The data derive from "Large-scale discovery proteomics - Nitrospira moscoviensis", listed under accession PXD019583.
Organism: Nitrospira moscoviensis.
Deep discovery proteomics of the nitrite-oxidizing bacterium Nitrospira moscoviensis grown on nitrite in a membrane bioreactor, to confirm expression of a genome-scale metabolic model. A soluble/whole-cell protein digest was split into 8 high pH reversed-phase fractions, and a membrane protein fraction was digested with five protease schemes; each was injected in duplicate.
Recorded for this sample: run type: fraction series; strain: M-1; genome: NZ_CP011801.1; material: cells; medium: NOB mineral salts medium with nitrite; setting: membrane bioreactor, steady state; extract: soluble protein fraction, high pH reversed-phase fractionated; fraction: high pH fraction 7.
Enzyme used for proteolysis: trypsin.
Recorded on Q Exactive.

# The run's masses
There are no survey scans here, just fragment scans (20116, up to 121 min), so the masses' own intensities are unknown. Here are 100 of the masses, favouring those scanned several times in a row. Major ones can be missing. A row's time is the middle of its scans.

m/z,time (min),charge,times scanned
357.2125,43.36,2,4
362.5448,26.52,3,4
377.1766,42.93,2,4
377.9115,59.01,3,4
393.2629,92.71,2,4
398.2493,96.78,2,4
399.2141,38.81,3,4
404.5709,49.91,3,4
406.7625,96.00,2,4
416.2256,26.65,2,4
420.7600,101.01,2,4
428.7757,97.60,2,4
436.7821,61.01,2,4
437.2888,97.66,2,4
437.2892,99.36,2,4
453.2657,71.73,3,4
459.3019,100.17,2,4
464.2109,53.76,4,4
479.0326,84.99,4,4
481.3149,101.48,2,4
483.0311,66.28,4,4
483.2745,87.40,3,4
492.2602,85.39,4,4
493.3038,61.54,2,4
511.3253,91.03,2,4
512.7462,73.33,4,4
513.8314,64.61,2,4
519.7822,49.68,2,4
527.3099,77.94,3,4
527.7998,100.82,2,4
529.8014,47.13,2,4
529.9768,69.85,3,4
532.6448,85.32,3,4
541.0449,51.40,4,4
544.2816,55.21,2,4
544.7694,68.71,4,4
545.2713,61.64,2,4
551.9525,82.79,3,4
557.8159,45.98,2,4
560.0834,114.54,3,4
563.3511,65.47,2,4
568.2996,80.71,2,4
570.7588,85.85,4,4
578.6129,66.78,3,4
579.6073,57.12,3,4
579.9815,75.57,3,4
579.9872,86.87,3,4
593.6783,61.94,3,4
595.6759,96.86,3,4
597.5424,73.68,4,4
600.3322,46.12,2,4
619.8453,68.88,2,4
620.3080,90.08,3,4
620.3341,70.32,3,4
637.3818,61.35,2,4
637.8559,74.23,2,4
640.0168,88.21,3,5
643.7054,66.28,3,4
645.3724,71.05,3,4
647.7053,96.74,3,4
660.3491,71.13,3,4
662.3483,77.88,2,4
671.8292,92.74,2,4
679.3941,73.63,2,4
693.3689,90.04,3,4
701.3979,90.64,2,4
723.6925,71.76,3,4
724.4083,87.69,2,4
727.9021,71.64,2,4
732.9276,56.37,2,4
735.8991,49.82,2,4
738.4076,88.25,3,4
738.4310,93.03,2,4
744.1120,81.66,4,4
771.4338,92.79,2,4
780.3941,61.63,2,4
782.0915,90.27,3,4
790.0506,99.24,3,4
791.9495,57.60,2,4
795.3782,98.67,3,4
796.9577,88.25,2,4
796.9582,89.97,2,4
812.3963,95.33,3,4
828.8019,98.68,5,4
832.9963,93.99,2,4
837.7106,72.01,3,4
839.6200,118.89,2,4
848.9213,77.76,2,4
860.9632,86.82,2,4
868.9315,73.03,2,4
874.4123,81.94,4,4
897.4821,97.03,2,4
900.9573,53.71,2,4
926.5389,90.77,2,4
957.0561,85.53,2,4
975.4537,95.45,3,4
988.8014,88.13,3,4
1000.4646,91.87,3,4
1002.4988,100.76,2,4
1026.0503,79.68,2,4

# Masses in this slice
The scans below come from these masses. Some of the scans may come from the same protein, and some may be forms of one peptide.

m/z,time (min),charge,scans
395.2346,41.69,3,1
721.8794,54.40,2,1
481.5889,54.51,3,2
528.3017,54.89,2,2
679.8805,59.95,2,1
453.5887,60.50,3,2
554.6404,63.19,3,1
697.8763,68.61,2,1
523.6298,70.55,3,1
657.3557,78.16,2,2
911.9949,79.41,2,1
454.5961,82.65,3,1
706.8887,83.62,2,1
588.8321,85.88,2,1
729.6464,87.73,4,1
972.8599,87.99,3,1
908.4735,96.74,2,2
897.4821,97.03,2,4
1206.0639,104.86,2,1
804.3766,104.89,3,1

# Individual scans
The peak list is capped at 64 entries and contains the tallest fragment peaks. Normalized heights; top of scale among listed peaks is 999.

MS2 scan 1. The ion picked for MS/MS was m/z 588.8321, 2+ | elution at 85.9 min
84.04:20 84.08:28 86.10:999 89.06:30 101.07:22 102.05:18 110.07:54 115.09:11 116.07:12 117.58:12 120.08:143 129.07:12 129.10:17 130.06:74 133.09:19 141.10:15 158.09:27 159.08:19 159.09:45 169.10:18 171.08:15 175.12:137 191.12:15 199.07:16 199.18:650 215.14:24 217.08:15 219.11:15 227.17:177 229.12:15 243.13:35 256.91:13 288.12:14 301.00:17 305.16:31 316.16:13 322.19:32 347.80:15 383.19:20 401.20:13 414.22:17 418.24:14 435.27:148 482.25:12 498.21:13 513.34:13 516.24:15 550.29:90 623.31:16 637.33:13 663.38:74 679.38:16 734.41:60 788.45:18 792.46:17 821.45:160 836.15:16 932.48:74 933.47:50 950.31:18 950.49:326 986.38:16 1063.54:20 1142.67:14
Peak labels: 175.12 y1; 322.19 y2; 435.27 y3; 550.29 y4; 663.38 y5; 734.41 y6; 821.45 y7; 950.49 y8; 227.17 b2; 158.09 y1-NH3; 305.16 y2-NH3; 418.24 y3-NH3; 932.48 y8-H2O; 199.18 a2; 159.08 SA internal; 215.14 IE-CO internal; 217.08 ES internal; 229.12 LD internal; 243.13 IE internal; 288.12 ESA internal; 401.20 IESA internal; 84.04 E-H2O immonium; 86.10 L/I immonium; 102.05 E immonium; 120.08 F immonium
Suggested sequence: LIESALDLFR
Chance of being right: 0.99
Other possibilities: none found

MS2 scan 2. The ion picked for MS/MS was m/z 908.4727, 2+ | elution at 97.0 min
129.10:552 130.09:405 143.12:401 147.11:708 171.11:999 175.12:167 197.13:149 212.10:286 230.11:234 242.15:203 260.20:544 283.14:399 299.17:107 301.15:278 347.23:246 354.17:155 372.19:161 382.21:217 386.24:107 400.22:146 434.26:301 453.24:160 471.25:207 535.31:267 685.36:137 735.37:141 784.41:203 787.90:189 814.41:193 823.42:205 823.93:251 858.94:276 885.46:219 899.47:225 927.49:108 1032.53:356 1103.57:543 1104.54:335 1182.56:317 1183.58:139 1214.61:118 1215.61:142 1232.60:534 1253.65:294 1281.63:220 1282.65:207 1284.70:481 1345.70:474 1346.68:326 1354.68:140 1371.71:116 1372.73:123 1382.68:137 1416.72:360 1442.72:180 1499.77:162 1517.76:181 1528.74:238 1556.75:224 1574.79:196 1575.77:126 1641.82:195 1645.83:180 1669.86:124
Peak labels: no assignments
Suggested sequence: unknown

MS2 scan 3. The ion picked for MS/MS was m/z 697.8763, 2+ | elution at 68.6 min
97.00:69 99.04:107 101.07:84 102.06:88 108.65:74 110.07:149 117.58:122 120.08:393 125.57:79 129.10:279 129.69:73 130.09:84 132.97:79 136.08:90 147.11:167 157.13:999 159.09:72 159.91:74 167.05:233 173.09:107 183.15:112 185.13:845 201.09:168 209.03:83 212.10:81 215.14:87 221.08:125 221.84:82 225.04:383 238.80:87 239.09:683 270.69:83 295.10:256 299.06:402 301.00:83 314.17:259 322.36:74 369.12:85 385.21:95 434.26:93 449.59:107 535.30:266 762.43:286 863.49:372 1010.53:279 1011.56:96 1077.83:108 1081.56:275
Peak labels: 147.11 y1; 434.26 y4; 535.30 y5; 762.43 y8; 863.49 y9; 1010.53 y10; 185.13 b2; 314.17 b3; 385.21 b4; 129.10 y1-H2O; 130.09 y1-NH3; 157.13 a2; 173.09 EA-CO internal; 201.09 EA internal; 102.06 E immonium; 120.08 F immonium
Suggested sequence: ALEAFTGAVTSSLK
Chance of being right: 0.99
Other possibilities: none found

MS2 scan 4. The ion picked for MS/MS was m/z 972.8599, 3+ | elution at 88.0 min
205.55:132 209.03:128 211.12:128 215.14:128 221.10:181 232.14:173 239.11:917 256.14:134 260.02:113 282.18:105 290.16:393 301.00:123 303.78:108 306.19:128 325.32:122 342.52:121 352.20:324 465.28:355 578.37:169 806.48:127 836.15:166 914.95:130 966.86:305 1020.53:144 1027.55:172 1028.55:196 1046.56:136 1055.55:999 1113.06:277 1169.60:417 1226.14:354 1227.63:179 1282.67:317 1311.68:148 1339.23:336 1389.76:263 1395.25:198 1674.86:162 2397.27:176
Peak labels: 232.14 y2; 1027.55 y9; 914.95 y16 2+; 1055.55 y19 2+; 1113.06 y20 2+; 1169.60 y21 2+; 1226.14 y22 2+; 1282.67 y23 2+; 1339.23 y24 2+; 1389.76 y25 2+; 239.11 b2; 352.20 b3; 465.28 b4; 578.37 b5; 806.48 b7; 1046.56 y19-H2O 2+; 221.10 b2-H2O; 211.12 a2; 966.86 parent-NH3 3+; 215.14 TL internal; 282.18 API internal; 1028.55 y9 13C
Suggested sequence: HTLLIIDAPIRGWETTAPQQLSLEGR isolated at M+1
Chance of being right: 0.90
Other possibilities: none found

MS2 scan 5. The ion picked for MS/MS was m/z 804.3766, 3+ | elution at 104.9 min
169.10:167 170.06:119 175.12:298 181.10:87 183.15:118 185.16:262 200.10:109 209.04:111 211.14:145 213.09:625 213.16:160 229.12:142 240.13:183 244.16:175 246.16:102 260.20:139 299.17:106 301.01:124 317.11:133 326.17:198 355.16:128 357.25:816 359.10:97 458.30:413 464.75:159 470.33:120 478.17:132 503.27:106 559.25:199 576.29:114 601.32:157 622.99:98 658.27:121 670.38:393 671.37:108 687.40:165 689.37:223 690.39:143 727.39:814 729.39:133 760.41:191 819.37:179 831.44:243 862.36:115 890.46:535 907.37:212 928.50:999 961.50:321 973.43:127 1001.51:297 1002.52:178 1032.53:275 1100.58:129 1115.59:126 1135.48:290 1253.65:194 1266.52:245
Peak labels: 260.20 y2; 357.25 y3; 458.30 y4; 670.38 y6; 727.39 y7; 890.46 y8; 961.50 y9; 1032.53 y10; 317.11 b3; 907.37 b8; 1135.48 b10; 1266.52 b11; 478.17 PYC[Carbamidomethyl]G internal
Suggested sequence: SDNPYC[Carbamidomethyl]GLLDMLAAYGPDTPLK
Chance of being right: 0.99
Other possibilities: none found

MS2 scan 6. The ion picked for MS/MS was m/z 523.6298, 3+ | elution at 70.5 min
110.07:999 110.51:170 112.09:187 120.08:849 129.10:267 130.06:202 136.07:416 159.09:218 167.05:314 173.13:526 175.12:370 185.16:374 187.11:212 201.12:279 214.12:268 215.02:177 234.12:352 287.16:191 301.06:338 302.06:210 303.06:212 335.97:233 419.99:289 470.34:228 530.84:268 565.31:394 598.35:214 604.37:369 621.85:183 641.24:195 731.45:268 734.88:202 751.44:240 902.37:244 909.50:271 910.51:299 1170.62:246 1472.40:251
Peak labels: 175.12 y1; 604.37 y5; 751.44 y6; 909.50 y8; 1170.62 y10; 187.11 b2; 112.09 R-NH3 immonium; 120.08 F immonium; 910.51 y8 13C
Suggested sequence: VSLVNFGTFTISKR
Chance of being right: 0.90
Other possibilities: none found

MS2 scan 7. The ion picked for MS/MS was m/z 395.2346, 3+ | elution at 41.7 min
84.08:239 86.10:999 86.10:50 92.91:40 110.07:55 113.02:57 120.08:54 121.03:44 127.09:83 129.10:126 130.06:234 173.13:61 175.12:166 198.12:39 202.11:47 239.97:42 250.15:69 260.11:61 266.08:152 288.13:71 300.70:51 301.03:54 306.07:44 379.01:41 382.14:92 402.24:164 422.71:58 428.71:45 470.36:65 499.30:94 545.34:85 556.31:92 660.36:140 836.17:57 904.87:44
Peak labels: 175.12 y1; 402.24 y4; 499.30 y5; 250.15 y5 2+; 556.31 y6; 288.13 TW internal; 84.08 K-NH3 immonium; 86.10 L/I immonium
Suggested sequence: KVTWIGPGGIR
Chance of being right: 0.90
Other possibilities: none found

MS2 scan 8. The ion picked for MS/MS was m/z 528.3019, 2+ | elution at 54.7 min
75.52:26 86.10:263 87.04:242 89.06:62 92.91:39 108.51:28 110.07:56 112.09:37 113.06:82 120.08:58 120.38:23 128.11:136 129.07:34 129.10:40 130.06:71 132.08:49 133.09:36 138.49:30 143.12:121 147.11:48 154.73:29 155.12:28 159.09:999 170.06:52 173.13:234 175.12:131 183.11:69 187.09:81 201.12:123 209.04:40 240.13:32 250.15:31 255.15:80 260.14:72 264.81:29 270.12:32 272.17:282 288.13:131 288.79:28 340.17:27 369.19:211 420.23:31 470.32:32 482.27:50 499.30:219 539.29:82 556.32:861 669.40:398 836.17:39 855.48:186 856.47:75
Relative to scan 7, this peptide measures about 128.09 Da lighter. Shared peaks include scan 7's y1, y5, y5 2+ and y6.
Peak labels: 175.12 y1; 499.30 y5; 250.15 y5 2+; 556.32 y6; 669.40 y7; 855.48 y8; 201.12 b2; 183.11 b2-H2O; 369.19 b3-H2O; 482.27 b4-H2O; 173.13 a2; 260.14 TW-CO internal; 270.12 TW-H2O internal; 288.13 TW internal; 86.10 L/I immonium; 112.09 R-NH3 immonium; 159.09 W immonium
Suggested sequence: VTWIGPGGIR
Chance of being right: 0.99
Other possibilities: none found

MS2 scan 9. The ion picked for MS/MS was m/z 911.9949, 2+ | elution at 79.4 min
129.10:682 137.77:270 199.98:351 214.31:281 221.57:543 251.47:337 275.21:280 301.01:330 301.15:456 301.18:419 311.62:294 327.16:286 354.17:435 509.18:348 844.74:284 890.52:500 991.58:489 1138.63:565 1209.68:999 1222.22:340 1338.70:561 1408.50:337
Peak labels: 275.21 y2; 890.52 y9; 991.58 y10; 1138.63 y11; 1209.68 y12; 1338.70 y13; 301.15 b4; 129.10 y1-H2O; 354.17 b5-H2O
Suggested sequence: AAGTALEAFTGAVTSSLKK
Chance of being right: 0.90
Other possibilities: none found

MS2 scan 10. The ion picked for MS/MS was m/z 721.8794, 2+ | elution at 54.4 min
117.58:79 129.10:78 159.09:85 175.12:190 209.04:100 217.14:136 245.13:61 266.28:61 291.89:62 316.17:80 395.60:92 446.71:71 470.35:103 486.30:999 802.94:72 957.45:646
Peak labels: 175.12 y1; 486.30 y4; 245.13 b2; 316.17 b3; 957.45 b8; 217.14 a2; 159.09 W immonium
Suggested sequence: MLAWSRPDPLTR
Chance of being right: 0.90
Other possibilities: none found

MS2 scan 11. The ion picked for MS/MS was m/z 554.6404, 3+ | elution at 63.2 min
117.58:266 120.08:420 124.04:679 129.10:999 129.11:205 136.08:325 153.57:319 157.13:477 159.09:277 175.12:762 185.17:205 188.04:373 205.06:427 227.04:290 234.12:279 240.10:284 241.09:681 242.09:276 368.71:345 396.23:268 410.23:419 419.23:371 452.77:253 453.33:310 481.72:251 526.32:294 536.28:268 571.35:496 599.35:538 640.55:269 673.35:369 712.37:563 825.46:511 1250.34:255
Peak labels: 175.12 y1; 712.37 y5; 825.46 y6; 599.35 b5; 368.71 b6 2+; 419.23 b7 2+; 410.23 b7-H2O 2+; 571.35 a5; 120.08 F immonium; 136.08 Y immonium
Suggested sequence: RLISEHTLLNFYR
Chance of being right: 0.90
Other possibilities: none found

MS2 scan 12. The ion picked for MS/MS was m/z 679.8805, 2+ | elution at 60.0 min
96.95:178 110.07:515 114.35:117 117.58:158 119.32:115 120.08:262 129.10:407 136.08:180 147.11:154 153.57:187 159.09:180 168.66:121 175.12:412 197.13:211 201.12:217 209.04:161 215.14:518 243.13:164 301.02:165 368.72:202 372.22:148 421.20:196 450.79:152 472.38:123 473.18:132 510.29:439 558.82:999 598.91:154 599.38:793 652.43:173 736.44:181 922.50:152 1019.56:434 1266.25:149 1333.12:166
Peak labels: 175.12 y1; 599.38 y5; 736.44 y6; 368.72 y6 2+; 510.29 y8 2+; 558.82 y9 2+; 243.13 b2; 372.22 y3-NH3; 215.14 a2; 421.20 PWH internal; 110.07 H immonium; 159.09 W immonium
Suggested sequence: ELPPWHPLTIR
Chance of being right: 0.99
Other possibilities: none found

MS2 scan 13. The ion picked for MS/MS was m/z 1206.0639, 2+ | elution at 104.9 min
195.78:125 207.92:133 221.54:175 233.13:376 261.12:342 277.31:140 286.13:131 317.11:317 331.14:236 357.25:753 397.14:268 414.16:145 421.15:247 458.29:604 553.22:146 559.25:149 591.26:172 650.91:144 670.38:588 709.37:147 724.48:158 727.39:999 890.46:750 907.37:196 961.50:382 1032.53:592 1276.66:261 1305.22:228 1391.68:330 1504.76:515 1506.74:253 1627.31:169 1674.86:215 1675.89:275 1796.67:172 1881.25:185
Same neutral mass as scan 5, at another charge and at about the same time. Shared peaks include that scan's b8, y3, y4, y6, y7, y8, y9 and y10.
Peak labels: 357.25 y3; 458.29 y4; 670.38 y6; 727.39 y7; 890.46 y8; 961.50 y9; 1032.53 y10; 1276.66 y12; 1391.68 y13; 1504.76 y14; 1674.86 y16; 317.11 b3; 414.16 b4; 907.37 b8; 397.14 b4-NH3; 233.13 PY-CO internal; 261.12 PY internal; 331.14 C[Carbamidomethyl]GL internal; 421.15 PYC[Carbamidomethyl] internal; 591.26 PYC[Carbamidomethyl]GL internal
Suggested sequence: SDNPYC[Carbamidomethyl]GLLDMLAAYGPDTPLK
Chance of being right: 0.99
Other possibilities: none found

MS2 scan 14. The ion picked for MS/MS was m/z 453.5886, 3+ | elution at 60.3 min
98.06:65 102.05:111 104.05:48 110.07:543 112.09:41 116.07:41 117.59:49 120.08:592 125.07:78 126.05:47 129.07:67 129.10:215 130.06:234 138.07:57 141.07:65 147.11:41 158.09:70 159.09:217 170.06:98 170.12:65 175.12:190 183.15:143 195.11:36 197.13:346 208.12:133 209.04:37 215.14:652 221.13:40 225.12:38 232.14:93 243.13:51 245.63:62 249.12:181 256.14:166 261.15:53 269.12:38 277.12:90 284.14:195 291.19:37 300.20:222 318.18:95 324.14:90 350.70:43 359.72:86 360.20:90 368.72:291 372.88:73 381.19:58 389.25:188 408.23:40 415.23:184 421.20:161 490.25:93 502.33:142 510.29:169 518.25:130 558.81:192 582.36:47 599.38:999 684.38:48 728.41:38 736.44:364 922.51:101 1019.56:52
Same neutral mass as scan 12, in a different charge state and at about the same time. The peaks in common include that scan's b2, y1, y5, y6, y6 2+, y8 2+ and y9 2+.
Peak labels: 175.12 y1; 389.25 y3; 502.33 y4; 599.38 y5; 300.20 y5 2+; 736.44 y6; 368.72 y6 2+; 510.29 y8 2+; 558.81 y9 2+; 372.88 y9 3+; 243.13 b2; 158.09 y1-NH3; 582.36 y5-NH3; 291.19 y5-H2O 2+; 359.72 y6-H2O 2+; 225.12 b2-H2O; 102.05 a1; 215.14 a2; 195.11 PP internal; 256.14 PW-CO internal; 284.14 PW internal; 324.14 WH internal; 421.20 PWH internal; 518.25 PPWH internal; 110.07 H immonium; 112.09 R-NH3 immonium; 159.09 W immonium
Suggested sequence: ELPPWHPLTIR
Chance of being right: 0.99
Other possibilities: none found

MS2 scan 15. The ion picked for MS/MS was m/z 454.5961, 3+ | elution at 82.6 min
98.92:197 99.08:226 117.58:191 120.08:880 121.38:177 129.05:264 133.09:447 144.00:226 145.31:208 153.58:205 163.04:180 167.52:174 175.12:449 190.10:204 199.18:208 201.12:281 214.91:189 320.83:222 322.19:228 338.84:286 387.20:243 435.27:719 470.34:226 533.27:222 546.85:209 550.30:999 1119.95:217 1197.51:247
Relative to scan 1, the neutral mass is about 185.12 Da heavier. Recurring here: scan 1's y1, y2, y3 and y4.
Peak labels: 175.12 y1; 322.19 y2; 435.27 y3; 550.30 y4; 533.27 y4-NH3; 120.08 F immonium
Suggested sequence: GKLIESALDLFR
Chance of being right: 0.90
Other possibilities: none found

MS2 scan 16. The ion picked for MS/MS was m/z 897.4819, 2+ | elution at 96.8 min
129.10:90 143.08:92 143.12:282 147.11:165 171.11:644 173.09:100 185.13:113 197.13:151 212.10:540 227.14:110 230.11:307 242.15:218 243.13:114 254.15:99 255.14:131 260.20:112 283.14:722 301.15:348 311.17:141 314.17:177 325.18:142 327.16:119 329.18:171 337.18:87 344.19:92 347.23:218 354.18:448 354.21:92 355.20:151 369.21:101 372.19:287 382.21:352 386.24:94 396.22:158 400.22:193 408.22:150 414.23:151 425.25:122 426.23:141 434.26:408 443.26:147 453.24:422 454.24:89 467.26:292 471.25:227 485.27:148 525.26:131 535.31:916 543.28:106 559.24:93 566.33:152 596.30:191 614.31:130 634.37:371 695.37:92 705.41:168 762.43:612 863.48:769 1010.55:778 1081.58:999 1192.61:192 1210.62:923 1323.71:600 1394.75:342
Compared with scan 3, the neutral mass is about 399.21 Da heavier. The peaks in common include scan 3's y1, y4, y5, y8, y9 and y10.
Peak labels: 147.11 y1; 260.20 y2; 347.23 y3; 434.26 y4; 535.31 y5; 634.37 y6; 705.41 y7; 762.43 y8; 863.48 y9; 1010.55 y10; 1081.58 y11; 1210.62 y12; 1323.71 y13; 1394.75 y14; 171.11 b2; 242.15 b3; 400.22 b5; 471.25 b6; 129.10 y1-H2O; 1192.61 y12-H2O; 382.21 b5-H2O; 453.24 b6-H2O; 566.33 b7-H2O; 695.37 b8-H2O; 143.12 a2; 443.26 a6; 143.08 AA internal; 173.09 TA internal; 185.13 AL internal; 212.10 AGT-H2O internal; 230.11 AGT internal; 243.13 LE internal; 301.15 AAGT internal; 314.17 ALE internal; 329.18 TGAV internal
Suggested sequence: VAAGTALEAFTGAVTSSLK
Chance of being right: 0.99
Other possibilities: none found

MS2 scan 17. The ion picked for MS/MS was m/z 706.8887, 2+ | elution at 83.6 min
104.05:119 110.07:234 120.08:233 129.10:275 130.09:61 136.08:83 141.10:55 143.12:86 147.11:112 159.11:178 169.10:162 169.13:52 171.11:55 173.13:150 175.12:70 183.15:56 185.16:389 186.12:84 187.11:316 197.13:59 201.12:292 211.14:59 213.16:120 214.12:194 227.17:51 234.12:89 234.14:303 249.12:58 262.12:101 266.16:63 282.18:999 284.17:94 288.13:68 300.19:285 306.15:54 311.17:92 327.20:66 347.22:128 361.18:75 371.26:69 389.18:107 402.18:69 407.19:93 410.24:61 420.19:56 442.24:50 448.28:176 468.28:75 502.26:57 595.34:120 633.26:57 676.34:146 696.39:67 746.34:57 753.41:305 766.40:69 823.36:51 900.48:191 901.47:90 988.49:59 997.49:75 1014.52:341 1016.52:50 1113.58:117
Against scan 6, the neutral mass is about 156.10 Da lighter. Recurring here: scan 6's b2. Shifted by that mass: scan 6's y5 to 448.28 (y4 here), y6 to 595.34 (y5 here), y8 to 753.41 (y7 here), y10 to 1014.52 (y9 here).
Peak labels: 147.11 y1; 234.14 y2; 347.22 y3; 448.28 y4; 595.34 y5; 696.39 y6; 753.41 y7; 900.48 y8; 1014.52 y9; 1113.58 y10; 187.11 b2; 300.19 b3; 129.10 y1-H2O; 130.09 y1-NH3; 997.49 y9-NH3; 169.10 b2-H2O; 282.18 b3-H2O; 159.11 a2; 173.13 SL-CO internal; 185.16 LV-CO internal; 186.12 VN-CO internal; 201.12 SL internal; 213.16 LV internal; 214.12 VN internal; 234.12 NF-CO internal; 249.12 TF internal; 262.12 NF internal; 288.13 FGT-H2O internal; 306.15 FGT internal; 327.20 LVN internal; 361.18 VNF internal; 407.19 GTFT internal; 420.19 NFGT internal; 120.08 F immonium
Suggested sequence: VSLVNFGTFTISK
Chance of being right: 0.99
Other possibilities: none found

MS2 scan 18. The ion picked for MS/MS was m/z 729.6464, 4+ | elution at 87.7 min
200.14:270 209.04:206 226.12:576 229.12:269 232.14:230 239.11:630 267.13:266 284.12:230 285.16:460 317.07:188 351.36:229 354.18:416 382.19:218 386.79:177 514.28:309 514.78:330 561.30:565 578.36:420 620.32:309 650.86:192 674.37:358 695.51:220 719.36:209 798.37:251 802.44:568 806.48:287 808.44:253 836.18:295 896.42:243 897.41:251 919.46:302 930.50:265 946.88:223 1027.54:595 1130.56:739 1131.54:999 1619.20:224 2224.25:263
Peak labels: 232.14 y2; 561.30 y5; 674.37 y6; 802.44 y7; 930.50 y8; 1027.54 y9; 514.28 y9 2+; 239.11 b2; 578.36 b5; 806.48 b7; 808.44 b14 2+; 354.18 PQQ internal; 514.78 y9 2+ 13C
Suggested sequence: HTLLIIDAPIRGWETTAPQQLSLEGR
Chance of being right: 0.90
Other possibilities: none found

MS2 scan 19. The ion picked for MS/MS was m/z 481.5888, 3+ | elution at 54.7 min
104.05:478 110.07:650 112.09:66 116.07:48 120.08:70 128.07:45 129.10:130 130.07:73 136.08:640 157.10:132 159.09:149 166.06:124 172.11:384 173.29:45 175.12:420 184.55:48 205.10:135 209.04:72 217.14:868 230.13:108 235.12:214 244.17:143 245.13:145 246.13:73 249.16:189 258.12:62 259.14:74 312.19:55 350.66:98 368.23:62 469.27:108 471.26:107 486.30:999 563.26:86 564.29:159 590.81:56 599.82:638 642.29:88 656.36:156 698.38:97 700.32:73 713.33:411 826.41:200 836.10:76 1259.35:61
The same neutral mass as scan 10, in a different charge state and at about the same time. The peaks in common include scan 10's b2, y1 and y4.
Peak labels: 175.12 y1; 486.30 y4; 698.38 y6; 471.26 y8 2+; 564.29 y9 2+; 599.82 y10 2+; 656.36 y11 2+; 245.13 b2; 259.14 y2-NH3; 469.27 y4-NH3; 590.81 y10-H2O 2+; 217.14 a2; 230.13 AW-CO internal; 258.12 AW internal; 104.05 M immonium; 112.09 R-NH3 immonium; 159.09 W immonium
Suggested sequence: MLAWSRPDPLTR
Chance of being right: 0.99
Other possibilities: none found

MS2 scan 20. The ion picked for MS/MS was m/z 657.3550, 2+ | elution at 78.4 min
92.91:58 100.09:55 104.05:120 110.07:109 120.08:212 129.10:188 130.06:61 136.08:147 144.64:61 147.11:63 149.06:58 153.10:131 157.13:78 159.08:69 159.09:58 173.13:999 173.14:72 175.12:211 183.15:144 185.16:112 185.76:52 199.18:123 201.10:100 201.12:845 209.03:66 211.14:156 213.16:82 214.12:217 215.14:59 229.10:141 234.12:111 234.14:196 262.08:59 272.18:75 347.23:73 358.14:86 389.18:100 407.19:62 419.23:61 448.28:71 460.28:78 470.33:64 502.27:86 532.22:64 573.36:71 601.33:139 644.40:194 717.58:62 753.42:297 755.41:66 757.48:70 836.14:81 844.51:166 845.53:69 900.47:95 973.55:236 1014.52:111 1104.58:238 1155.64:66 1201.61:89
Against scan 17, this peptide measures about 99.07 Da lighter. Recurring here: scan 17's y1, y2, y3, y4, y7, y8 and y9. Moved by the same mass: that scan's b3 to 201.12 (b2 here).
Peak labels: 147.11 y1; 234.14 y2; 347.23 y3; 448.28 y4; 753.42 y7; 900.47 y8; 1014.52 y9; 201.12 b2; 129.10 y1-H2O; 173.13 a2; 407.19 GTFT internal; 120.08 F immonium
Suggested sequence: SLVNFGTFTISK
Chance of being right: 0.99
Other possibilities: none found

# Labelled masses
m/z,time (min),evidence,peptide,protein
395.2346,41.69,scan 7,KVTWIGPGGIR,TniQ domain-containing protein (A0A0K2G7H6)
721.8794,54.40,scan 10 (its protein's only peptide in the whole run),MLAWSRPDPLTR,Uncharacterized protein (A0A0K2GAE9) (rests on one peptide)
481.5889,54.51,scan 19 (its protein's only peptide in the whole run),MLAWSRPDPLTR,Uncharacterized protein (A0A0K2GAE9) (rests on one peptide)
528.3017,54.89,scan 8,VTWIGPGGIR,TniQ domain-containing protein (A0A0K2G7H6)
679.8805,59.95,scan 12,ELPPWHPLTIR,TniQ domain-containing protein (A0A0K2G7H6)
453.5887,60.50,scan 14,ELPPWHPLTIR,TniQ domain-containing protein (A0A0K2G7H6)
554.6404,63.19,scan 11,RLISEHTLLNFYR,TniQ domain-containing protein (A0A0K2G7H6)
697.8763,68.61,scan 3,ALEAFTGAVTSSLK,hupB
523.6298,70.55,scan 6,VSLVNFGTFTISKR,hupB
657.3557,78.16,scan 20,SLVNFGTFTISK,hupB
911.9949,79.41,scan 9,AAGTALEAFTGAVTSSLKK,hupB
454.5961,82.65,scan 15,GKLIESALDLFR,hisG
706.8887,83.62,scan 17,VSLVNFGTFTISK,hupB
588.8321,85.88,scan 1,LIESALDLFR,hisG
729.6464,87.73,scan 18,HTLLIIDAPIRGWETTAPQQLSLEGR,Peptidase C14 caspase domain-containing protein (A0A0K2GFF4)
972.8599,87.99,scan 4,HTLLIIDAPIRGWETTAPQQLSLEGR isolated at M+1,Peptidase C14 caspase domain-containing protein (A0A0K2GFF4)
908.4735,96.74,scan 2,no label,-
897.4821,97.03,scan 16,VAAGTALEAFTGAVTSSLK,hupB
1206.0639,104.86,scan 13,SDNPYC[Carbamidomethyl]GLLDMLAAYGPDTPLK,TniQ domain-containing protein (A0A0K2G7H6)
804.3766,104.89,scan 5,SDNPYC[Carbamidomethyl]GLLDMLAAYGPDTPLK,TniQ domain-containing protein (A0A0K2G7H6)

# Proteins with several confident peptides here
- Scans 1 and 15: 2 peptides of ATP phosphoribosyltransferase (hisG, A0A0K2G8S0). These scans cover residues 13-24 of its 236 residues.
- Scans 3, 6, 9, 16, 17 and 20: 6 peptides of HU, DNA-binding transcriptional regulator, beta subunit (hupB, A0A0K2G735). These scans cover residues 19-38 and 42-55 of its 90 residues.
- Scans 5, 7, 8, 11, 12, 13 and 14: 5 peptides of TniQ domain-containing protein (NITMOv2_0117, A0A0K2G7H6). These scans cover residues 63-86 and 258-290 of its 378 residues.